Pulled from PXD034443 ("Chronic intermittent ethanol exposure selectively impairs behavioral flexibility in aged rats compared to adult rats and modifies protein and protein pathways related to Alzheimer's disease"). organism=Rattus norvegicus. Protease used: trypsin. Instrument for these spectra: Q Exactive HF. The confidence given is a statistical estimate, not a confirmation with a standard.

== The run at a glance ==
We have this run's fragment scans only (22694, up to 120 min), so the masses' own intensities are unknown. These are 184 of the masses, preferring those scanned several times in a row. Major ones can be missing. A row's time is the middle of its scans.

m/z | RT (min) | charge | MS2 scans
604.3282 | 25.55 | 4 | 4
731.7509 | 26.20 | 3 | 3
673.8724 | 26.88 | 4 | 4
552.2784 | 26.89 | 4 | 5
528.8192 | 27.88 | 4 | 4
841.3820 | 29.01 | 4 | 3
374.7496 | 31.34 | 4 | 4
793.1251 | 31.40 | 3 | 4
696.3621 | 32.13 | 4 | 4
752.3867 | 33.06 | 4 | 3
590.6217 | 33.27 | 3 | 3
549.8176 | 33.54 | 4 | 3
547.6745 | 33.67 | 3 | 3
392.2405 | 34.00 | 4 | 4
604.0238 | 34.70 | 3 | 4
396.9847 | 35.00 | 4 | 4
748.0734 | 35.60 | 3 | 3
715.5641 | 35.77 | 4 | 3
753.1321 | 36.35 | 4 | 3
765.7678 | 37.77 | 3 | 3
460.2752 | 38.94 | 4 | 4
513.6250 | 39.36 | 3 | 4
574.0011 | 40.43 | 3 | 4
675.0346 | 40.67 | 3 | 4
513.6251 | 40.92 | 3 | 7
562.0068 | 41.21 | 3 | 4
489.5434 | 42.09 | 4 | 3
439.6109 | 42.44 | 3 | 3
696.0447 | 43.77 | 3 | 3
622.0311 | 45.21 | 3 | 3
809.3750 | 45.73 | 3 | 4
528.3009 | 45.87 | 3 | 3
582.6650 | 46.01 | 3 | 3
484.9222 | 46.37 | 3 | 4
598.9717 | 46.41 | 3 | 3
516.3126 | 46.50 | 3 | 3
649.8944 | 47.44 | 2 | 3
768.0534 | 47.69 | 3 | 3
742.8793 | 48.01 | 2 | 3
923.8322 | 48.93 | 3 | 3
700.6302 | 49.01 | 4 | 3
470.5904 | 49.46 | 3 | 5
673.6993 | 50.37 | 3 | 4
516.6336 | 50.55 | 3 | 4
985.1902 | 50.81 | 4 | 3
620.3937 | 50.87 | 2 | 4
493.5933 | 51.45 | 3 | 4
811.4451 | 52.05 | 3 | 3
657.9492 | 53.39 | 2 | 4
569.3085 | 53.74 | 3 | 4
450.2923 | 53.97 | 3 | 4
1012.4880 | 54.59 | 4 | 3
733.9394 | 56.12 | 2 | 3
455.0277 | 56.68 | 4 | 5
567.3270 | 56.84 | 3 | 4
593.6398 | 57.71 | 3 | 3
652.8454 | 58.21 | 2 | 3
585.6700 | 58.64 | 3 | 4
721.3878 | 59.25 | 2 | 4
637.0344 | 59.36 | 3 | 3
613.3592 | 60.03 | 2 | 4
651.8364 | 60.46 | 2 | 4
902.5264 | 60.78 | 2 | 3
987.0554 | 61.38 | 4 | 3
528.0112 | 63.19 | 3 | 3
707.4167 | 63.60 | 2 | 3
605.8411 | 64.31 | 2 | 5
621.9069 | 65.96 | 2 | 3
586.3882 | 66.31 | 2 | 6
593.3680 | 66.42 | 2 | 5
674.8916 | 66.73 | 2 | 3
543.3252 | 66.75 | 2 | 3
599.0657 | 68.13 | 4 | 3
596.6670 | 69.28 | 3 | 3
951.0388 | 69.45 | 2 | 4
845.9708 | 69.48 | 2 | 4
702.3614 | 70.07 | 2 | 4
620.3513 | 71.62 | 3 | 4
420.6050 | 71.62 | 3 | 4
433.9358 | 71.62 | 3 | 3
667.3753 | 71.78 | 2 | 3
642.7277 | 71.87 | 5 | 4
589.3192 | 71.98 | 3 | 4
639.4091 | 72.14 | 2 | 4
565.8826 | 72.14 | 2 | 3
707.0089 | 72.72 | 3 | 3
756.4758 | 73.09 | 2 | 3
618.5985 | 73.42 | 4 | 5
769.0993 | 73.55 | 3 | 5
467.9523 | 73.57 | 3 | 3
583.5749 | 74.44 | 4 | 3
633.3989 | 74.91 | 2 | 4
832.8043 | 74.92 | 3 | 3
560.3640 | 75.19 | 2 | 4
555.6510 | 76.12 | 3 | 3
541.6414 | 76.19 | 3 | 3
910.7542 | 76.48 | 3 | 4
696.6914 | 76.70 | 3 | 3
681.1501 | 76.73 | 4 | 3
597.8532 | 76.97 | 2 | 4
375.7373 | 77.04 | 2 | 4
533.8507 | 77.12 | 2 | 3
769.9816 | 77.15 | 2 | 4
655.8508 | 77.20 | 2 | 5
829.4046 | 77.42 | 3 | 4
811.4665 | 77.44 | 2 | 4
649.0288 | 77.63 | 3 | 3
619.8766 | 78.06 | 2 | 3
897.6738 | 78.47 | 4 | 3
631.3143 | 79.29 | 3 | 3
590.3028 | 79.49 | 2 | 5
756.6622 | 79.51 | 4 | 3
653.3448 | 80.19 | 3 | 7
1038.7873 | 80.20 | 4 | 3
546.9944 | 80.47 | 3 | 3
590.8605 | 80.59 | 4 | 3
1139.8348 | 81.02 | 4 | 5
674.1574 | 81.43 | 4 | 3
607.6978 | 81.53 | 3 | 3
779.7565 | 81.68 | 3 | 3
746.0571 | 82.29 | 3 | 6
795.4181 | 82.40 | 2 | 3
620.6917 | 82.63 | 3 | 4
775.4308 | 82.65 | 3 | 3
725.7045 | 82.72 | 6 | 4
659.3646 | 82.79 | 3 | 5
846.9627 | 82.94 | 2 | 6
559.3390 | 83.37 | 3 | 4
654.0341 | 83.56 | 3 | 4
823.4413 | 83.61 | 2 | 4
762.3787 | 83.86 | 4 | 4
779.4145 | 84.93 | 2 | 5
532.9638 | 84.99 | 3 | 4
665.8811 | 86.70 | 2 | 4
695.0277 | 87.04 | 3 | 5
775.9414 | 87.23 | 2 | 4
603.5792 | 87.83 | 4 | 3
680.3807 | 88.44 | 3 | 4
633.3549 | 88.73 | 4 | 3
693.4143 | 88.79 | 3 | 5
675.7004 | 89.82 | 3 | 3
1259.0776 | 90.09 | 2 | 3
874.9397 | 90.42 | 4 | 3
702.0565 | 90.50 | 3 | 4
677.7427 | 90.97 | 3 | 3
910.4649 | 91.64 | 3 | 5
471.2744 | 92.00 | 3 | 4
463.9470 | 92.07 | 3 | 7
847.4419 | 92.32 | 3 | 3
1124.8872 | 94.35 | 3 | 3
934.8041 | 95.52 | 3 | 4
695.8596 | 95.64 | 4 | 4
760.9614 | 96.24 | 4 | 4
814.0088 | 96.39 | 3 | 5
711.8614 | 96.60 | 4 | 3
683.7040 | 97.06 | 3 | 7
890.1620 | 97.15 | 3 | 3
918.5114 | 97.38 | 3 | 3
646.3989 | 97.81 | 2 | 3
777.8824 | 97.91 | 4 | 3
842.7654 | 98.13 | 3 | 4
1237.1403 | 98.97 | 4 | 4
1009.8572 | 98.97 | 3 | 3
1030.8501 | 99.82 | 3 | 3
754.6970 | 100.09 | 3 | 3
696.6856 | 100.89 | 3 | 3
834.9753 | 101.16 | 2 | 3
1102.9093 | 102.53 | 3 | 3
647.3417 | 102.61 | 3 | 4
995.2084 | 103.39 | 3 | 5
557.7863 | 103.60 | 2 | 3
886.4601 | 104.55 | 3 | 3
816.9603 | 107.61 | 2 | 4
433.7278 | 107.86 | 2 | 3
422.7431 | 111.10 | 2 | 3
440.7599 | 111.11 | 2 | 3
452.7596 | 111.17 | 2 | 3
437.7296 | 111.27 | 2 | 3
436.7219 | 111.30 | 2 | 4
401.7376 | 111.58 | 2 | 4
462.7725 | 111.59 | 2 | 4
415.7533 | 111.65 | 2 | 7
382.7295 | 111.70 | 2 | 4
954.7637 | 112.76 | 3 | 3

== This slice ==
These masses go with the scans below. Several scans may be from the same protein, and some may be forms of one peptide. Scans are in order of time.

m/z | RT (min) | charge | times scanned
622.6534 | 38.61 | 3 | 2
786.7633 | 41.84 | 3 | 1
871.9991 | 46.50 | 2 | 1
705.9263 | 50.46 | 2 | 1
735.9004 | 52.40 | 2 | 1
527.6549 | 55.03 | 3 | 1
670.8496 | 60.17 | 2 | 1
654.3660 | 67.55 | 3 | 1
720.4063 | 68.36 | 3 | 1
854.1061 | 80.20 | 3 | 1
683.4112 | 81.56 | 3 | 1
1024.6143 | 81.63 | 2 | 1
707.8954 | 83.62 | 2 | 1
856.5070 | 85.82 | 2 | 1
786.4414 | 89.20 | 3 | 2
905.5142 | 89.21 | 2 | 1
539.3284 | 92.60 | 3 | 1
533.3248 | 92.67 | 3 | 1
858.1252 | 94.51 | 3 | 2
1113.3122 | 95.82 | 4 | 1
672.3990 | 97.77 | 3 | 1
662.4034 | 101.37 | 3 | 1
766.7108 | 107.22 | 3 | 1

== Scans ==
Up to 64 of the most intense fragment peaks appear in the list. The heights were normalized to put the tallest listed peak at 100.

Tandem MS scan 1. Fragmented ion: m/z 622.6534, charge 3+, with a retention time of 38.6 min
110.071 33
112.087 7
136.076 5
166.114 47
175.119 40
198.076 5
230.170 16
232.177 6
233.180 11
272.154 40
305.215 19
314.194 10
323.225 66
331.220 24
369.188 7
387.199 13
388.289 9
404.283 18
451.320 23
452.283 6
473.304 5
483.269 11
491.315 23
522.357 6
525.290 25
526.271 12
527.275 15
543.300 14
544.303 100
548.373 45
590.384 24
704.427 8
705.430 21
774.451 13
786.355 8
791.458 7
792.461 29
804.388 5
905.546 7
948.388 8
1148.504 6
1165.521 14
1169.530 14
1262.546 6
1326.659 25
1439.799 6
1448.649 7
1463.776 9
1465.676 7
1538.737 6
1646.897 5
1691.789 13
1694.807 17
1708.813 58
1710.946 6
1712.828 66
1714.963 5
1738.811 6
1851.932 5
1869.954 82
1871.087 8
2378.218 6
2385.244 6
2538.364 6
Potential peptides:
* (+304.21)-VSVNSLC(+57.02)SGDPDRR: high
From: Copine 4 (Cpne4, A0ABK0LVU1)
Assignments: 166.114: y2++ | 272.154: y4++ | 175.119: y1 | 525.290: y4-H2O | 331.220: y2 | 590.384: b3 | 491.315: b2 | 305.215: cleaved tag | 404.283: b1 | 543.300: y4 | 526.271: y4-NH3 | 314.194: y2-NH3 | 704.427: b4 | 791.458: b5 | 112.087: imm(R-NH3) | 369.188: internal PDR | 473.304: b2-H2O

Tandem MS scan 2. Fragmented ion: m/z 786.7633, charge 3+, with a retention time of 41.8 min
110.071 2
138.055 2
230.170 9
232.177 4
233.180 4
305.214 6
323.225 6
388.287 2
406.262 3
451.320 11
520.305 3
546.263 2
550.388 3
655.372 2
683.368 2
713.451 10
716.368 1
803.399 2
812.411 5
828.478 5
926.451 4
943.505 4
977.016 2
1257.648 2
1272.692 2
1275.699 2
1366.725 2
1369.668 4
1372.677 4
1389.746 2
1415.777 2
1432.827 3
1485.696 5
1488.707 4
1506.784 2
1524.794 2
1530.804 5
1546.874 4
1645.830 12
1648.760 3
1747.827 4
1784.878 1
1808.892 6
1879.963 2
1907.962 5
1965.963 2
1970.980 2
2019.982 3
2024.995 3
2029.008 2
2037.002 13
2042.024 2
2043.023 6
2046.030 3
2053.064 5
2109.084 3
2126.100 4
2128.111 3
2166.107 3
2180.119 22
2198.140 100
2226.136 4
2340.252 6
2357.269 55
Potential peptides:
* (+304.21)-TNYENGK(+304.21)DDYVK(+304.21): high
From: Glutathione S-transferase P (Gstp1, P04906)
Assignments: 1645.830: b9 | 451.320: y1 | 713.451: y3 | 1808.892: b10 | 305.214: cleaved tag | 1530.804: b8 | 812.411: b4 | 1907.962: b11 | 828.478: y4 | 926.451: b5 | 943.505: y5 | 1546.874: y8 | 1432.827: y7 | 406.262: b1 | 550.388: y2 | 520.305: b2 | 683.368: b3 | 1415.777: b7 | 977.016: y11++ | 655.372: a3 | 1879.963: a11

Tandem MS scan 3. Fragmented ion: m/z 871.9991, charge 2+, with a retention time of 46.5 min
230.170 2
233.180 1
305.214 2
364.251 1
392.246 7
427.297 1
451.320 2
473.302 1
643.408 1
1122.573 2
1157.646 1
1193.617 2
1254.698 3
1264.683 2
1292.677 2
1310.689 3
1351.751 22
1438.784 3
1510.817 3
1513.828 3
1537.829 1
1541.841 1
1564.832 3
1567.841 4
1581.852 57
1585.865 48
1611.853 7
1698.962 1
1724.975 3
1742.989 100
Potential peptides:
* (+304.21)-SPPGQVTEAVK(+304.21) plus a sodium ion in place of a proton (+21.982 Da), site not determined: low
From: Aldo-keto reductase family 1 member B1 (Akr1b1, P07943), if the peptide is right
Assignments: 1742.989: prec | 1351.751: y10 | 392.246: b1 | 1254.698: y9 | 1264.683: a10 | 1122.573: b8 | 1193.617: b9 | 451.320: y1 | 1292.677: b10 | 305.214: cleaved tag | 364.251: a1 | 1157.646: y8

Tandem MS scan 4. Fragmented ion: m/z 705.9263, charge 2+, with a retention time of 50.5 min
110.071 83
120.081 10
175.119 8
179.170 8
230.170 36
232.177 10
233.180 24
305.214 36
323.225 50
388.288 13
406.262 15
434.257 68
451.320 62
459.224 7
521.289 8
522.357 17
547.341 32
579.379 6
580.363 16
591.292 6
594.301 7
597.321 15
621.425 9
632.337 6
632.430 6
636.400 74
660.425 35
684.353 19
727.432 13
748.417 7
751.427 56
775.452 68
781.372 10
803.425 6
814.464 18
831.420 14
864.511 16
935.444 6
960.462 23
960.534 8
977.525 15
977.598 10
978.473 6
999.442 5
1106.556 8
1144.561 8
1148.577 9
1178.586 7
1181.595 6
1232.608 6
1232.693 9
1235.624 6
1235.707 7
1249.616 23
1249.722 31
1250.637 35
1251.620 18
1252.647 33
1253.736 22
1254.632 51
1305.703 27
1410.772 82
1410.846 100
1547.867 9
Potential peptides:
* (+304.21)-EILDGQK(+304.21): high
From: MTOR-associated protein MEAK7 (Meak7, A0ABK0LQB5)
Assignments: 1410.846: prec | 636.400: y3 | 434.257: b1 | 775.452: b4 | 451.320: y1 | 751.427: y4 | 305.214: cleaved tag | 660.425: b3 | 547.341: b2 | 814.464: b5-H2O | 864.511: y5 | 406.262: a1 | 977.598: y6 | 960.534: b6 | 579.379: y2 | 632.430: a3

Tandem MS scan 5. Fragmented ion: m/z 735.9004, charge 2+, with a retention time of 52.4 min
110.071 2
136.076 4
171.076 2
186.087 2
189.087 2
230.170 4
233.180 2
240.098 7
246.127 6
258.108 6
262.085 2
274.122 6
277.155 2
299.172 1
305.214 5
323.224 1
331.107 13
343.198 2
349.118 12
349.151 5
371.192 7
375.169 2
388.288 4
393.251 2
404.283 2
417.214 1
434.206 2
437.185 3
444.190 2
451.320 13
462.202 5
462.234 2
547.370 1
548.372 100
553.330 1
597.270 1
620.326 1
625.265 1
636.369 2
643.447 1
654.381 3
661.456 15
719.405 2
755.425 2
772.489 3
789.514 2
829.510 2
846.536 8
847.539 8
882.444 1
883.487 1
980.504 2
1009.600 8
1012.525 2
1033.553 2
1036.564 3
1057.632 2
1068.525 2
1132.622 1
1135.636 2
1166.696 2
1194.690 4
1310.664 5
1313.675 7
Potential peptides:
* STC(+57.02)LYGQLPK(+304.21): high
From: Glutathione S-transferase P (Gstp1, P04906)
Assignments: 548.372: y2 | 661.456: y3 | 331.107: b3-H2O | 451.320: y1 | 349.118: b3 | 1009.600: y6 | 846.536: y5 | 274.122: internal C(+57.02)L | 246.127: internal C(+57.02)L-CO | 349.151: internal YGQ | 462.202: b4 | 305.214: cleaved tag | 136.076: imm(Y) | 772.489: y4-NH3 | 437.185: internal C(+57.02)LY | 829.510: y5-NH3 | 789.514: y4 | 186.087: internal GQ | 444.190: b4-H2O | 434.206: a4 | 462.234: internal LYGQ | 189.087: b2 | 171.076: b2-H2O | 375.169: internal TC(+57.02)L | 277.155: internal LY | 262.085: internal TC(+57.02) | 553.330: y7-NH3++ | 299.172: internal GQL | 625.265: b5 | 597.270: a5 | 643.447: y3-H2O

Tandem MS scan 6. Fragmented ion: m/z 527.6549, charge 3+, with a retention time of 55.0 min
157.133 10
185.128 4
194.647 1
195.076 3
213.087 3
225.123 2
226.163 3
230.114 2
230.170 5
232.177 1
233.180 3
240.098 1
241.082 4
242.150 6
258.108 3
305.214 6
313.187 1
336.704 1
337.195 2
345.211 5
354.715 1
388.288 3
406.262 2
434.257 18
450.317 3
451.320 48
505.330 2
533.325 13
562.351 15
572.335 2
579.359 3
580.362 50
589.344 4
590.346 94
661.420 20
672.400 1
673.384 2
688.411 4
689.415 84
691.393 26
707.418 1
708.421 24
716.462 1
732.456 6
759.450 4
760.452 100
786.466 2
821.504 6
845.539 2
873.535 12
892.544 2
Potential peptides:
* (+304.21)-EVGVALQEK(+304.21): high
From: Aldo-keto reductase family 1 member B1 (Akr1b1, P07943)
Assignments: 760.452: b5 | 590.346: b3 | 689.415: b4 | 580.362: y2 | 451.320: y1 | 691.393: y3-NH3 | 708.421: y3 | 661.420: a4 | 434.257: b1 | 562.351: a3 | 533.325: b2 | 873.535: b6 | 157.133: internal AL-CO | 732.456: a5 | 305.214: cleaved tag | 821.504: y4 | 242.150: internal LQ | 185.128: internal AL | 258.108: internal QE | 226.163: y1++ | 406.262: a1 | 572.335: b3-H2O | 845.539: a6 | 505.330: a2 | 230.114: internal QE-CO | 892.544: y5 | 354.715: y3++ | 240.098: internal QE-H2O | 313.187: internal ALQ

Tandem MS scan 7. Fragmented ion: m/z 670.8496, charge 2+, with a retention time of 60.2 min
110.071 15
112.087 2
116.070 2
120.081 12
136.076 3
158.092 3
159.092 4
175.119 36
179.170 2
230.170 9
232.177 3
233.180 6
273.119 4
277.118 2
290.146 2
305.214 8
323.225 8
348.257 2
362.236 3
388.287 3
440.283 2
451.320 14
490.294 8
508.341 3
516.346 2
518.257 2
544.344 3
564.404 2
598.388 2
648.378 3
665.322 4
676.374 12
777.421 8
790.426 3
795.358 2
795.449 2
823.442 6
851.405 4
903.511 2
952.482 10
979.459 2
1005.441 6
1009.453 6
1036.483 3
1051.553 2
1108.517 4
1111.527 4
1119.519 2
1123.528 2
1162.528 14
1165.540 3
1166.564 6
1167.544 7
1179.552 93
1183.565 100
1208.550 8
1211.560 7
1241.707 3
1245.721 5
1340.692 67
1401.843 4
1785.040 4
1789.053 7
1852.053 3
Potential peptides:
* (+304.21)-GQWFEVDR: high
From: Copine 4 (Cpne4, A0ABK0LVU1)
Assignments: 1340.692: prec | 175.119: y1 | 120.081: imm(F) | 676.374: b3 | 952.482: b5 | 490.294: b2 | 305.214: cleaved tag | 823.442: b4 | 273.119: y2-NH3 | 665.322: y5 | 851.405: y6 | 159.092: imm(W) | 158.092: y1-NH3 | 648.378: a3 | 362.236: b1 | 112.087: imm(R-NH3) | 290.146: y2 | 795.449: a4 | 979.459: y7 | 518.257: y4 | 1051.553: b6

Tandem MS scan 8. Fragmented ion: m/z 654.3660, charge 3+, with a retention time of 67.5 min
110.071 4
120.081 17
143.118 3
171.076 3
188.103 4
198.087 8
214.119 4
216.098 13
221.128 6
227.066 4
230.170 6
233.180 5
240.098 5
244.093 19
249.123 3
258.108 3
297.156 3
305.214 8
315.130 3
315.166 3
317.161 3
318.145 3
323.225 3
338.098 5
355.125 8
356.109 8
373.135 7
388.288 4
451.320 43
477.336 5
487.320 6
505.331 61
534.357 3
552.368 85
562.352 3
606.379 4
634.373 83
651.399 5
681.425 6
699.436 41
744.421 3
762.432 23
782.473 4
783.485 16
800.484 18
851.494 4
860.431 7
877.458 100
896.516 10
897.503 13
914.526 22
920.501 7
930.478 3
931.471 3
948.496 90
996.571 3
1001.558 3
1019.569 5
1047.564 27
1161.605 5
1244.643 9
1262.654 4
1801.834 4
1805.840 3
Potential peptides:
* (+304.21)-SIEQDAVNTFTK(+304.21): high
From: A-kinase anchor protein 10, mitochondrial (Akap10, A0A8I6ABZ8)
Assignments: 877.458: b5 | 948.496: b6 | 552.368: y2 | 634.373: b3 | 505.331: b2 | 451.320: y1 | 699.436: y3 | 1047.564: b7 | 762.432: b4 | 914.526: y5 | 244.093: internal QD | 800.484: y4 | 120.081: imm(F) | 216.098: internal NT | 897.503: y5-NH3 | 896.516: y5-H2O | 1244.643: b9-H2O | 355.125: internal EQD-H2O | 305.214: cleaved tag | 198.087: internal NT-H2O | 920.501: a6 | 860.431: b5-NH3 | 373.135: internal EQD | 681.425: y3-H2O | 487.320: b2-H2O | 221.128: internal TF-CO | 1019.569: a7 | 240.098: internal EQ-H2O | 477.336: a2 | 1161.605: b8 | 188.103: internal NT-CO | 606.379: a3 | 782.473: y4-H2O | 214.119: internal VN | 1262.654: b9 | 297.156: internal VNT-H2O | 534.357: y2-H2O | 931.471: b6-NH3 | 996.571: y6-NH3 | 258.108: internal EQ | 315.130: internal QDA | 315.166: internal VNT | 930.478: b6-H2O | 744.421: b4-H2O | 249.123: internal TF

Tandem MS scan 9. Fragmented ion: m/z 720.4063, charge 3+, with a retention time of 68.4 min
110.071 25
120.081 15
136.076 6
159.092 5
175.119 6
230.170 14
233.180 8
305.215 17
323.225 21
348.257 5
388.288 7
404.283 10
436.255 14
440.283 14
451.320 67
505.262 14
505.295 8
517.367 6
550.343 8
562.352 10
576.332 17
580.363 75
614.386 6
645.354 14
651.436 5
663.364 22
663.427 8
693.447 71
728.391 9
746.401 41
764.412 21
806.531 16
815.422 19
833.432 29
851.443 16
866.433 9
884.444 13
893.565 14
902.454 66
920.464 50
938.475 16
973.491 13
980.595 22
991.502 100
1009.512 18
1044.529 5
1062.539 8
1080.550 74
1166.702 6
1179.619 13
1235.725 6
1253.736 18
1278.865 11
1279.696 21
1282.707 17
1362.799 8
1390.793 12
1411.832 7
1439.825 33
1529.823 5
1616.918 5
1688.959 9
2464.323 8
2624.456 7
Potential peptides:
* (+304.21)-AEASTSSAAVSSLIEK(+304.21): high
From: FYVE, RhoGEF and PH domain-containing protein 1 (Fgd1, A0A8I5ZMG2)
Assignments: 991.502: b8-H2O | 580.363: y2 | 1080.550: b9 | 693.447: y3 | 451.320: y1 | 920.464: b7-H2O | 746.401: b5-H2O | 833.432: b6-H2O | 980.595: y6 | 663.364: b4 | 764.412: b5 | 1009.512: b8 | 576.332: b3 | 305.215: cleaved tag | 806.531: y4 | 938.475: b7 | 851.443: b6 | 645.354: b4-H2O | 893.565: y5 | 1179.619: b10 | 562.352: y2-H2O | 1062.539: b9-H2O | 505.295: b2 | 348.257: a1

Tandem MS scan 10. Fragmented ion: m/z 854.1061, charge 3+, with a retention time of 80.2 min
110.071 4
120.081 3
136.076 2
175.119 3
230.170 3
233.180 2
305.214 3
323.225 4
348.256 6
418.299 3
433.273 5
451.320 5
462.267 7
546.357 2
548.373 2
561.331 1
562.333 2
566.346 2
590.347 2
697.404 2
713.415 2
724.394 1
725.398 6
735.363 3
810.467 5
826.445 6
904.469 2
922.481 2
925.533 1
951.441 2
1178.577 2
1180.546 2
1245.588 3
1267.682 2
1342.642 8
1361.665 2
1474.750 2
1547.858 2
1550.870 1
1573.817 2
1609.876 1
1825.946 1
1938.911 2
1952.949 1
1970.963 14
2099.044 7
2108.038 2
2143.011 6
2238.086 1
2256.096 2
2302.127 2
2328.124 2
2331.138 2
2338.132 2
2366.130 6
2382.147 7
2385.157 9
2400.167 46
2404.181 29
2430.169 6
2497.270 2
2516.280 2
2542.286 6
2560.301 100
Potential peptides: none found

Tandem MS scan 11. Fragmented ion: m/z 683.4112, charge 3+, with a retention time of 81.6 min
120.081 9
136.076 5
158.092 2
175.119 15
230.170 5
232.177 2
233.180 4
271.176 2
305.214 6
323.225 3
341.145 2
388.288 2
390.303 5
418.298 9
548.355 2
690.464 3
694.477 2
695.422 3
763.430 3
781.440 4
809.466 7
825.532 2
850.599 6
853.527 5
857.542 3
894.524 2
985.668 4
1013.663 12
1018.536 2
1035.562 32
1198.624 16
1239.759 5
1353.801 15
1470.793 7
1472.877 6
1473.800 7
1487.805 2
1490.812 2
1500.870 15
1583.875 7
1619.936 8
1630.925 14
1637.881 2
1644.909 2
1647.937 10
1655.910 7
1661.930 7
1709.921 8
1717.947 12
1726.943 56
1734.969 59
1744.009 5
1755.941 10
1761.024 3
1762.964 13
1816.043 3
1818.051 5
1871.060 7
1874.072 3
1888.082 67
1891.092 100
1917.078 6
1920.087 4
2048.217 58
Potential peptides:
* (+304.21)-IK(+304.21)YPENFFLLR: high
From: Serine/threonine-protein phosphatase PP1-gamma catalytic subunit (Ppp1cc, P63088) (or a close relative)
Assignments: 2048.217: prec | 1035.562: y8 | 1198.624: y9 | 175.119: y1 | 1500.870: b7 | 1353.801: b6 | 1630.925: y10 | 1013.663: b3 | 1647.937: b8 | 120.081: imm(F) | 418.298: b1 | 1619.936: a8 | 809.466: y6 | 1472.877: a7 | 850.599: b2 | 305.214: cleaved tag | 1744.009: b9-NH3 | 136.076: imm(Y) | 1239.759: b5 | 390.303: a1 | 985.668: a3 | 695.422: y5 | 1761.024: b9 | 548.355: y4 | 271.176: y2-NH3 | 341.145: internal PEN | 158.092: y1-NH3 | 1018.536: y8-NH3

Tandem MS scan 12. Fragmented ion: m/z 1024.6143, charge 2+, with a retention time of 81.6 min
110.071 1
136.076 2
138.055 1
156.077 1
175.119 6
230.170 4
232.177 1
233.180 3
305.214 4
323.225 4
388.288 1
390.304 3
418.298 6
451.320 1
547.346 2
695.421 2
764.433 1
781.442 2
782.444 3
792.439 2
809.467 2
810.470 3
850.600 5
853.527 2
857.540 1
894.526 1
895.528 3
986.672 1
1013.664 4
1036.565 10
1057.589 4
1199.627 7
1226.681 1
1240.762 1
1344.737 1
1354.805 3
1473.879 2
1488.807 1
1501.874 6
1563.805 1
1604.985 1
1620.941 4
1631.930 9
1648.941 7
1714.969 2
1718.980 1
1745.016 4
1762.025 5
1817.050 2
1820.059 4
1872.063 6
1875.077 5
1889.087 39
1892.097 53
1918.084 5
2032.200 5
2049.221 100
The same neutral mass as scan 11, in a different charge state and at about the same time. Recurring here: scan 11's b1, b2, b3, y1, y5 and y6.
Potential peptides:
* (+304.21)-IK(+304.21)YPENFFLLR: fairly high
From: Serine/threonine-protein phosphatase PP1-gamma catalytic subunit (Ppp1cc, P63088) (or a close relative)
Assignments: 418.298: b1 | 175.119: y1 | 850.600: b2 | 305.214: cleaved tag | 1013.664: b3 | 390.304: a1 | 809.467: y6 | 695.421: y5 | 136.076: imm(Y) | 792.439: y6-NH3

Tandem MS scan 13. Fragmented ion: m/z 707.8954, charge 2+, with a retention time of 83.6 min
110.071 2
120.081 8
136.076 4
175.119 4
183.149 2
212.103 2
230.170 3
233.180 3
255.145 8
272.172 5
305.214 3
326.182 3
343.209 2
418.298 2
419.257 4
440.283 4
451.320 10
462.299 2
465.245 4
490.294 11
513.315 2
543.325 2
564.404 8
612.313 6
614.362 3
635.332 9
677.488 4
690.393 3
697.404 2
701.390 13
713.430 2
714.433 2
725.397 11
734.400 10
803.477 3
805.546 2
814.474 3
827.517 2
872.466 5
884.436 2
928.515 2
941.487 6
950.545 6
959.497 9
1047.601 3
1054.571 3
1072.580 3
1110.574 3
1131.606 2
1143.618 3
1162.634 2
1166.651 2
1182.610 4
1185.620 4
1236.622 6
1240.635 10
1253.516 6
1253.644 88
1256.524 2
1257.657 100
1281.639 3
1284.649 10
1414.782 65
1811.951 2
Potential peptides:
* (+304.21)-C(+57.02)FLFSIAPR: high
From: MTOR-associated protein MEAK7 (Meak7, A0ABK0LQB5)
Assignments: 1414.782: prec | 725.397: b3 | 959.497: b5 | 120.081: imm(F) | 255.145: y2-NH3 | 950.545: y8 | 941.487: b5-H2O | 612.313: b2 | 272.172: y2 | 872.466: b4 | 175.119: y1 | 465.245: b1 | 1143.618: b7 | 690.393: y6 | 803.477: y7 | 305.214: cleaved tag | 1072.580: b6 | 326.182: y3-NH3 | 1054.571: b6-H2O | 343.209: y3 | 543.325: y5 | 697.404: a3

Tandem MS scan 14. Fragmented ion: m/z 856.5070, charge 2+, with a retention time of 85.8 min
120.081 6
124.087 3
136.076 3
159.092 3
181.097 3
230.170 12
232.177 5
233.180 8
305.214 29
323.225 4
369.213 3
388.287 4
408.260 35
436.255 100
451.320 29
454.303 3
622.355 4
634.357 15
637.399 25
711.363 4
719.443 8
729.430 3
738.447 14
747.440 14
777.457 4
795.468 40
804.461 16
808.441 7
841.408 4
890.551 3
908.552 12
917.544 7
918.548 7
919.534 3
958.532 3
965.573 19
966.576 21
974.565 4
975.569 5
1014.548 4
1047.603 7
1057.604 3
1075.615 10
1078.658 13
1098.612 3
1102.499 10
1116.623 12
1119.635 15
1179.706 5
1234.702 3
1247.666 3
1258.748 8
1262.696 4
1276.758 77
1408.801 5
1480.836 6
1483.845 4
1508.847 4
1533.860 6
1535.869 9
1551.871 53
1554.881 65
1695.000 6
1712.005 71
Potential peptides:
* (+304.21)-MPTLGLGTWK(+304.21): high
From: Aldo-keto reductase family 1 member B1 (Akr1b1, P07943)
Assignments: 436.255: b1 | 1276.758: y9 | 1712.005: prec | 795.468: y4 | 408.260: a1 | 451.320: y1 | 305.214: cleaved tag | 637.399: y2 | 966.576: y6 isotope | 965.573: y6 | 804.461: b5 | 634.357: b3 | 738.447: y3 | 747.440: b4 | 1078.658: y7 | 908.552: y5 | 1075.615: b8 | 719.443: a4 | 1258.748: y9-H2O | 918.548: b6 isotope | 917.544: b6 | 1179.706: y8 | 975.569: b7 isotope | 974.565: b7 | 777.457: y4-H2O | 1057.604: b8-H2O | 369.213: internal PTLG | 729.430: b4-H2O | 159.092: imm(W)

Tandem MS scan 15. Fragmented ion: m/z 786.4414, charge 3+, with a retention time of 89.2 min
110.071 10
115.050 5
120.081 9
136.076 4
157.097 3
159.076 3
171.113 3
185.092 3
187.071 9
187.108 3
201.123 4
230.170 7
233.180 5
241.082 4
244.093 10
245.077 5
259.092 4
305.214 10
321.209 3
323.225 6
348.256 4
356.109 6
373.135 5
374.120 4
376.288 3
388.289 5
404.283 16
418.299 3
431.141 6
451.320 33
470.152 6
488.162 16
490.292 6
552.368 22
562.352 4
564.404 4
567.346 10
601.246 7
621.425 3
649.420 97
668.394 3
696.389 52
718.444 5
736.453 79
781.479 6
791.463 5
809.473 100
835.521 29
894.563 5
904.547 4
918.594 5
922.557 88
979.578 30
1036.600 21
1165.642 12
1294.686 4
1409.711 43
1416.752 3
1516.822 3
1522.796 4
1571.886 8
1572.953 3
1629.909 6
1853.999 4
Potential peptides:
* (+304.21)-VYELLGGEEDIVSPTK(+304.21): high
From: FYVE, RhoGEF and PH domain-containing protein 1 (Fgd1, A0A8I5ZMG2)
Assignments: 809.473: b4 | 649.420: y3 | 922.557: b5 | 736.453: y4 | 696.389: b3 | 1409.711: b10 | 451.320: y1 | 979.578: b6 | 835.521: y5 | 552.368: y2 | 1036.600: b7 | 404.283: b1 | 1165.642: b8 | 305.214: cleaved tag | 567.346: b2 | 244.093: internal GGE | 187.071: internal GE | 431.141: internal GEED | 781.479: a4 | 356.109: internal EED-H2O | 115.050: internal GG | 791.463: b4-H2O | 245.077: internal ED | 718.444: y4-H2O | 373.135: internal GGEE | 894.563: a5 | 1294.686: b9 | 374.120: internal EED | 136.076: imm(Y) | 241.082: internal EE-H2O | 1522.796: b11 | 259.092: internal EE | 904.547: b5-H2O | 159.076: internal GE-CO | 171.113: internal LG | 157.097: internal SP-CO | 185.092: internal SP | 668.394: a3 | 376.288: a1 | 187.108: internal VS

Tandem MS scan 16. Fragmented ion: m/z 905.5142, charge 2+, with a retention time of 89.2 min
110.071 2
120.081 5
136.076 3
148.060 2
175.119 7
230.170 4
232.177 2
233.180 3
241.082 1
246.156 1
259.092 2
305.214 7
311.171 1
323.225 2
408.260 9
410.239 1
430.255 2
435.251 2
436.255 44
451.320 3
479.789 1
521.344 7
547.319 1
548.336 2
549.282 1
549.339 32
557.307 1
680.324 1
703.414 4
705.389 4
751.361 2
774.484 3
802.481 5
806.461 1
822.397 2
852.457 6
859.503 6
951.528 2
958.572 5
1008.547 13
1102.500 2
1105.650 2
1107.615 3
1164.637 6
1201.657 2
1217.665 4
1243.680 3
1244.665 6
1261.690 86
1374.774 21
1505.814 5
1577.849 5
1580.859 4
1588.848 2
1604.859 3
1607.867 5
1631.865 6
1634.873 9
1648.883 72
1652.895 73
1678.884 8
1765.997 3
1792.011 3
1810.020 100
Potential peptides:
* (+304.21)-MLPGVGVFGTSLTAR: high
From: Gfo/Idh/MocA-like oxidoreductase domain containing 1 (Gfod1, A0ABK0L8X2)
Assignments: 1810.020: prec | 1261.690: y13 | 436.255: b1 | 549.339: b2 | 1374.774: y14 | 1008.547: y10 | 408.260: a1 | 305.214: cleaved tag | 175.119: y1 | 521.344: a2 | 1164.637: y12 | 852.457: y8 | 859.503: b6 | 1244.665: y13-NH3 | 958.572: b7 | 120.081: imm(F) | 802.481: b5 | 705.389: y7 | 703.414: b4 | 1243.680: y13-H2O | 1107.615: y11 | 774.484: a5 | 951.528: y9 | 547.319: y5 | 557.307: internal PGVGVF | 410.239: internal PGVGV | 311.171: internal PGVG | 246.156: y2

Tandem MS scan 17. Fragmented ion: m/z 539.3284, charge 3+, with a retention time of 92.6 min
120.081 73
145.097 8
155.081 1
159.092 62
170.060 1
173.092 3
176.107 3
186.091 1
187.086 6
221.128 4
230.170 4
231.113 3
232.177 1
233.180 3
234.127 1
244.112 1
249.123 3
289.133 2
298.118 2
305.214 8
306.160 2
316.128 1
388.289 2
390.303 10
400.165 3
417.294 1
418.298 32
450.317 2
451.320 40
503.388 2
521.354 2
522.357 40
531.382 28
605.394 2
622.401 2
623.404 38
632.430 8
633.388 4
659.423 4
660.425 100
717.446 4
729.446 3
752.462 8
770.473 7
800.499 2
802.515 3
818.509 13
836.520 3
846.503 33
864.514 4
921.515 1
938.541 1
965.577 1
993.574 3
Potential peptides:
* (+304.21)-IIEWFTAK(+304.21): high
From: Ectonucleotide pyrophosphatase/phosphodiesterase family member 5 (Enpp5, P84039)
Assignments: 660.425: b3 | 120.081: imm(F) | 159.092: imm(W) | 451.320: y1 | 522.357: y2 | 623.404: y3 | 846.503: b4 | 418.298: b1 | 531.382: b2 | 818.509: a4 | 390.303: a1 | 145.097: internal TA-CO | 632.430: a3 | 305.214: cleaved tag | 752.462: y4-H2O | 770.473: y4 | 221.128: internal FT-CO | 231.113: internal FT-H2O | 249.123: internal FT | 173.092: internal TA | 993.574: b5 | 605.394: y3-H2O | 298.118: internal EW-H2O | 503.388: a2 | 965.577: a5 | 938.541: y5-H2O | 155.081: internal TA-H2O | 316.128: internal EW

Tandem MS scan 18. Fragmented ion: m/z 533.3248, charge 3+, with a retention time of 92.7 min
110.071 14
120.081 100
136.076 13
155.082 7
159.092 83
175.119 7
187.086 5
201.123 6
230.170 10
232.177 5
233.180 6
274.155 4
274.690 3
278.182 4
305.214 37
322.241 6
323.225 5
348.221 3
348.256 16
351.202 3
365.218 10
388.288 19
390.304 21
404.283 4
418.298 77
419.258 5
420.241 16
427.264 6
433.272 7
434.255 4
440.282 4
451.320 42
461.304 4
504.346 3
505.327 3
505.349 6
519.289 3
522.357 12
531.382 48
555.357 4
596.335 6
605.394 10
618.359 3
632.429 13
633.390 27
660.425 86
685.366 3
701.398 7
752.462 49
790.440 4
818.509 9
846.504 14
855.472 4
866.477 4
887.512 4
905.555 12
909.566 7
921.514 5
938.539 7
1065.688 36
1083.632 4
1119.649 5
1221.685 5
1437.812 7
Relative to scan 17, this peptide measures about 18.01 Da lighter. The peaks in common include scan 17's b1, b2, b3, b4, y1 and y2. Moved by the same mass: that scan's y3 to 605.394, y4 to 752.462.
Potential peptides:
* (+304.21)-IIEWFT(-18.01)AK(+304.21): fairly high
From: Ectonucleotide pyrophosphatase/phosphodiesterase family member 5 (Enpp5, P84039)
Assignments: 120.081: imm(F) | 660.425: b3 | 159.092: imm(W) | 418.298: b1 | 752.462: y4 | 531.382: b2 | 451.320: y1 | 305.214: cleaved tag | 390.304: a1 | 846.504: b4 | 632.429: a3 | 522.357: y2 | 605.394: y3 | 818.509: a4 | 938.539: y5 | 155.082: internal T(-18.01)A | 921.514: y5-NH3 | 505.327: y2-NH3 | 504.346: y2-H2O

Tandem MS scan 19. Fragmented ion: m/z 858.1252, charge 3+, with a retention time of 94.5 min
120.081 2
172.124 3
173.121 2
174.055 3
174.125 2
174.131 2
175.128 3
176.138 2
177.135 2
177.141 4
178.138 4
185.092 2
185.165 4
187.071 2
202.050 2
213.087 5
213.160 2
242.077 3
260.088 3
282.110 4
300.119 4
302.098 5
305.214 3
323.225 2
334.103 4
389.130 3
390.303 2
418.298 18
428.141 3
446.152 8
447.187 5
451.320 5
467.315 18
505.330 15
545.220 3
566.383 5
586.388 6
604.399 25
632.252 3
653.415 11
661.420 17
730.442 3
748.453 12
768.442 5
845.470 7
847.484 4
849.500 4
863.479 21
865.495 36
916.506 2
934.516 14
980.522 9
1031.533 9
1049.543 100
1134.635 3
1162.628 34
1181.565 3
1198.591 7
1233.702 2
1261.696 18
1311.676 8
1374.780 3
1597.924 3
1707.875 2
Potential peptides:
* (+304.21)-IGAAFTDDGFAM(+15.99)GVAYTLK(+304.21): medium
From: WASH complex subunit 4 (Washc4, A0ABK0LHS6), if the peptide is right
Assignments: 1049.543: y17++ | 865.495: b6 | 418.298: b1 | 980.522: b7 | 451.320: y1 | 847.484: b6-H2O | 389.130: internal TDDG | 305.214: cleaved tag | 390.303: a1 | 1707.875: y13 | 120.081: imm(F)

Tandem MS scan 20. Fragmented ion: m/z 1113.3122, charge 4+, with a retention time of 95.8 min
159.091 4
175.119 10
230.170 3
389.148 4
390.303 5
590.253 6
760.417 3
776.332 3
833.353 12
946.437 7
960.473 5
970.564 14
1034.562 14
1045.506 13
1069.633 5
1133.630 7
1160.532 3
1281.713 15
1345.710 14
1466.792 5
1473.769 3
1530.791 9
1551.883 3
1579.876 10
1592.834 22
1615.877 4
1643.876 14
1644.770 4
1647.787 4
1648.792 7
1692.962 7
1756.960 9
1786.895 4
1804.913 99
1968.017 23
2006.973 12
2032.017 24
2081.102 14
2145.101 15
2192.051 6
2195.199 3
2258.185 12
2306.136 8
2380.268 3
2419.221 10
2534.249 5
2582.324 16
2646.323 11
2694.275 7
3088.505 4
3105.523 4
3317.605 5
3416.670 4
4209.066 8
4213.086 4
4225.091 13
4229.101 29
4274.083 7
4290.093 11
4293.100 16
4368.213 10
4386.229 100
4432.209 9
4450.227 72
Potential peptides:
* (+304.21)-IM(+15.99)RPTDVPDQGLLC(+57.02)DLLWSDPDK(+304.21)DVLGWGENDR: high
From: Serine/threonine-protein phosphatase PP1-gamma catalytic subunit (Ppp1cc, P63088)
Assignments: 1804.913: y13 | 4450.227: prec | 2032.017: b15 | 1968.017: b15-CH4SO | 1592.834: y11 | 2582.324: b20-CH4SO | 2145.101: b16 | 1281.713: b9-CH4SO | 1643.876: b12 | 970.564: b6-CH4SO | 1345.710: b9 | 1034.562: b6 | 2081.102: b16-CH4SO | 1045.506: y9 | 2258.185: b17 | 2006.973: y15 | 833.353: y7 | 2646.323: b20 | 1579.876: b12-CH4SO | 175.119: y1 | 2419.221: y18 | 1530.791: b11 | 1756.960: b13 | 2306.136: y17 | 1133.630: b7 | 1692.962: b13-CH4SO | 2694.275: y20 | 946.437: y8 | 590.253: y5 | 390.303: a1 | 1466.792: b11-CH4SO | 1069.633: b7-CH4SO | 960.473: y14++ | 3317.605: y26 | 2534.249: y19 | 3105.523: y24 | 3088.505: y24-NH3 | 389.148: internal LC(+57.02)D | 1615.877: a12 | 159.091: imm(W) | 1786.895: y13-H2O | 3416.670: y27 | 1160.532: y10 | 776.332: y6 | 1473.769: b10 | 760.417: internal DPDK(+304.21) | 2380.268: b18-CH4SO

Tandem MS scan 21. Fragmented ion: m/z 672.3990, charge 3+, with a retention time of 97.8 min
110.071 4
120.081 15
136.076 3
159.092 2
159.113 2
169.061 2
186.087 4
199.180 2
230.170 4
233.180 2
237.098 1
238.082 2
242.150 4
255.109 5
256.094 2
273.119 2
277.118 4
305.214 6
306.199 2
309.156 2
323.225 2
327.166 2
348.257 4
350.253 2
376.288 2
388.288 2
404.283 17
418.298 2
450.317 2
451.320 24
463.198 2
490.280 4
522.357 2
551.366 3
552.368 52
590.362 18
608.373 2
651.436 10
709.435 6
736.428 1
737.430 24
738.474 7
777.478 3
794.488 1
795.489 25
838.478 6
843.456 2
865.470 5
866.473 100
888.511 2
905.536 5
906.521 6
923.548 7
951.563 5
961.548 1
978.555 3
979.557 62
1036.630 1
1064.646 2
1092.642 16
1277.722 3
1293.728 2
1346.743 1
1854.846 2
Potential peptides:
* (+304.21)-VWFELIQGSVTK(+304.21): high
From: Multimerin 2 (Mmrn2, A0A8I6GHU7)
Assignments: 866.473: b4 | 979.557: b5 | 552.368: y2 | 795.489: y5 | 451.320: y1 | 737.430: b3 | 590.362: b2 | 404.283: b1 | 1092.642: b6 | 120.081: imm(F) | 651.436: y3 | 738.474: y4 | 923.548: y6 | 709.435: a3 | 906.521: y6-NH3 | 305.214: cleaved tag | 838.478: a4 | 905.536: y6-H2O | 951.563: a5 | 255.109: internal QGS-H2O | 186.087: internal QG | 277.118: internal FE | 242.150: internal IQ | 1277.722: b8 | 777.478: y5-H2O | 376.288: a1 | 273.119: internal QGS | 463.198: internal WFE | 159.092: imm(W) | 1064.646: a6 | 961.548: b5-H2O | 1036.630: y7 | 1346.743: b9-H2O

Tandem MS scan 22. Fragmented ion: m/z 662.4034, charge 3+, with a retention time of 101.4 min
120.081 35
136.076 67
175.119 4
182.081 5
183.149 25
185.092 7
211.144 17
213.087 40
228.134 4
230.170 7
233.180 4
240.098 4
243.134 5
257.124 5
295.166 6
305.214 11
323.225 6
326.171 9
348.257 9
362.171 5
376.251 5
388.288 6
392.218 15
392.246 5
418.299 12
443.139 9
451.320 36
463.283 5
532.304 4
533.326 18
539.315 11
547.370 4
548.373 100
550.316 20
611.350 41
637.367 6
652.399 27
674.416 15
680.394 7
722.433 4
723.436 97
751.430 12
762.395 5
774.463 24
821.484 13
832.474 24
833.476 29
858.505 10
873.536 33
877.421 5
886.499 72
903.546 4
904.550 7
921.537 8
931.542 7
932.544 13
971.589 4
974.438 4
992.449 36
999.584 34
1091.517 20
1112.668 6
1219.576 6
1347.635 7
Potential peptides:
* (+304.21)-SFIAYLIPDIPK(+304.21): high
From: Anoctamin (Ano3, F1M0A0)
Assignments: 548.373: y2 | 723.436: b4 | 886.499: b5 | 136.076: imm(Y) | 213.087: internal PD | 451.320: y1 | 120.081: imm(F) | 999.584: b6 | 873.536: y5 | 652.399: b3 | 183.149: internal IP-CO | 211.144: internal IP | 305.214: cleaved tag | 539.315: b2 | 858.505: a5 | 326.171: internal IPD | 185.092: internal PD-CO | 1112.668: b7 | 392.246: b1 | 971.589: a6

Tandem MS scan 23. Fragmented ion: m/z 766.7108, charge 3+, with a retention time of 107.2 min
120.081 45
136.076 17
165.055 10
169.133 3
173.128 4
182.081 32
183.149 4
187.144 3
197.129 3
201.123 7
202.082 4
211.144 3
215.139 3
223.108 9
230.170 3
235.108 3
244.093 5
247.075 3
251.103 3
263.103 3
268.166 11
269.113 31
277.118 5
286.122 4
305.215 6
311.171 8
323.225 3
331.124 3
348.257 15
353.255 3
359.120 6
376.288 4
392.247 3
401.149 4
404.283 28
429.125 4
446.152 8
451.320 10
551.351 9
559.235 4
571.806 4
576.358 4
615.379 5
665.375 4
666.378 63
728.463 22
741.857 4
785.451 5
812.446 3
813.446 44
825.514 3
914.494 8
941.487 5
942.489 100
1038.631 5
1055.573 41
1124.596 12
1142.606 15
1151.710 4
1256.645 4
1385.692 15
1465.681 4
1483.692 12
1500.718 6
Potential peptides:
* (+304.21)-VFDFELSNEDMATLLSY: high
From: Aldo-keto reductase family 1 member B1 (Akr1b1, P07943)
Assignments: 942.489: b5 | 666.378: b3 | 120.081: imm(F) | 813.446: b4 | 1055.573: b6 | 182.081: y1 | 269.113: y2 | 404.283: b1 | 136.076: imm(Y) | 1385.692: b9 | 1142.606: b7 | 1124.596: b7-H2O | 1483.692: b10-NH3 | 551.351: b2 | 446.152: internal SNED | 914.494: a5 | 201.123: internal LS | 1500.718: b10 | 359.120: internal NED | 305.215: cleaved tag | 785.451: a4 | 244.093: internal NE | 277.118: internal FE | 202.082: internal SN | 173.128: internal LS-CO | 376.288: a1 | 1256.645: b8 | 331.124: internal SNE | 235.108: internal FD-CO | 251.103: y2-H2O | 263.103: internal FD | 215.139: internal TL | 197.129: internal TL-H2O | 247.075: internal DM | 187.144: internal TL-CO

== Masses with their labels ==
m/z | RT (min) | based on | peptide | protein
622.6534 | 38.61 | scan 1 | (+304.21)-VSVNSLC(+57.02)SGDPDRR | Cpne4
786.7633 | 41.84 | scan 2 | (+304.21)-TNYENGK(+304.21)DDYVK(+304.21) | Gstp1
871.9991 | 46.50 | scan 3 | (+304.21)-SPPGQVTEAVK(+304.21) + a sodium ion in place of a proton (+21.982 Da) (site open) (only a guess) | Akr1b1, if the peptide is right
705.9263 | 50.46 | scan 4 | (+304.21)-EILDGQK(+304.21) | Meak7
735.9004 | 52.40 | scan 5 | STC(+57.02)LYGQLPK(+304.21) | Gstp1
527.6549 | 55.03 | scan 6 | (+304.21)-EVGVALQEK(+304.21) | Akr1b1
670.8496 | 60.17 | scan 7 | (+304.21)-GQWFEVDR | Cpne4
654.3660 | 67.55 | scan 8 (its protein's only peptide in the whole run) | (+304.21)-SIEQDAVNTFTK(+304.21) | Akap10 (rests on one peptide)
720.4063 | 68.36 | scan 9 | (+304.21)-AEASTSSAAVSSLIEK(+304.21) | Fgd1
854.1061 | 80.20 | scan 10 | unknown | -
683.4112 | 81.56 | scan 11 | (+304.21)-IK(+304.21)YPENFFLLR | Ppp1cc (or a close relative)
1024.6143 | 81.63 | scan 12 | (+304.21)-IK(+304.21)YPENFFLLR | Ppp1cc (or a close relative)
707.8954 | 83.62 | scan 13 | (+304.21)-C(+57.02)FLFSIAPR | Meak7
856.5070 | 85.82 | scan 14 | (+304.21)-MPTLGLGTWK(+304.21) | Akr1b1
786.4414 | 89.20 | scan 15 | (+304.21)-VYELLGGEEDIVSPTK(+304.21) | Fgd1
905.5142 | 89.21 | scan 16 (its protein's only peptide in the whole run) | (+304.21)-MLPGVGVFGTSLTAR | Gfod1 (rests on one peptide)
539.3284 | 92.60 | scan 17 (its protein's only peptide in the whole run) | (+304.21)-IIEWFTAK(+304.21) | Enpp5 (rests on one peptide)
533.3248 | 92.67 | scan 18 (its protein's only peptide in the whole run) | (+304.21)-IIEWFT(-18.01)AK(+304.21) | Enpp5 (rests on one peptide)
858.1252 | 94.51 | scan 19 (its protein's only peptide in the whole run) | (+304.21)-IGAAFTDDGFAM(+15.99)GVAYTLK(+304.21) (uncertain) | Washc4, if the peptide is right (rests on one peptide)
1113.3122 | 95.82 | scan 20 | (+304.21)-IM(+15.99)RPTDVPDQGLLC(+57.02)DLLWSDPDK(+304.21)DVLGWGENDR | Ppp1cc
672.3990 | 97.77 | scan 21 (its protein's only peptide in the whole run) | (+304.21)-VWFELIQGSVTK(+304.21) | Mmrn2 (rests on one peptide)
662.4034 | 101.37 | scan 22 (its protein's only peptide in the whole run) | (+304.21)-SFIAYLIPDIPK(+304.21) | Ano3 (rests on one peptide)
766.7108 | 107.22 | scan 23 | (+304.21)-VFDFELSNEDMATLLSY | Akr1b1

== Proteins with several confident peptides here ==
- Scans 1 and 7: 2 peptides of Copine 4 (Cpne4, A0ABK0LVU1). These scans cover residues 74-81 and 230-243 of its 575 residues.
- Scans 2 and 5: 2 peptides of Glutathione S-transferase P (Gstp1, P04906). These scans cover residues 46-55 and 110-121 of its 210 residues.
- Scans 4 and 13: 2 peptides of MTOR-associated protein MEAK7 (Meak7, A0ABK0LQB5). These scans cover residues 245-251 and 395-403 of its 528 residues.
- Scans 6, 14 and 23: 3 peptides of Aldo-keto reductase family 1 member B1 (Akr1b1, P07943). These scans cover residues 13-22, 54-62 and 276-292 of its 316 residues. Scan 3 may belong here too.
- Scans 9 and 15: 2 peptides of FYVE, RhoGEF and PH domain-containing protein 1 (Fgd1, A0A8I5ZMG2). These scans cover residues 202-217 and 575-590 of its 962 residues.
- Scans 11, 12 and 20: 2 peptides of Serine/threonine-protein phosphatase PP1-gamma catalytic subunit (Ppp1cc, P63088). These scans cover residues 112-122 and 189-221 of its 323 residues. 1 of the peptides could also come from a close relative.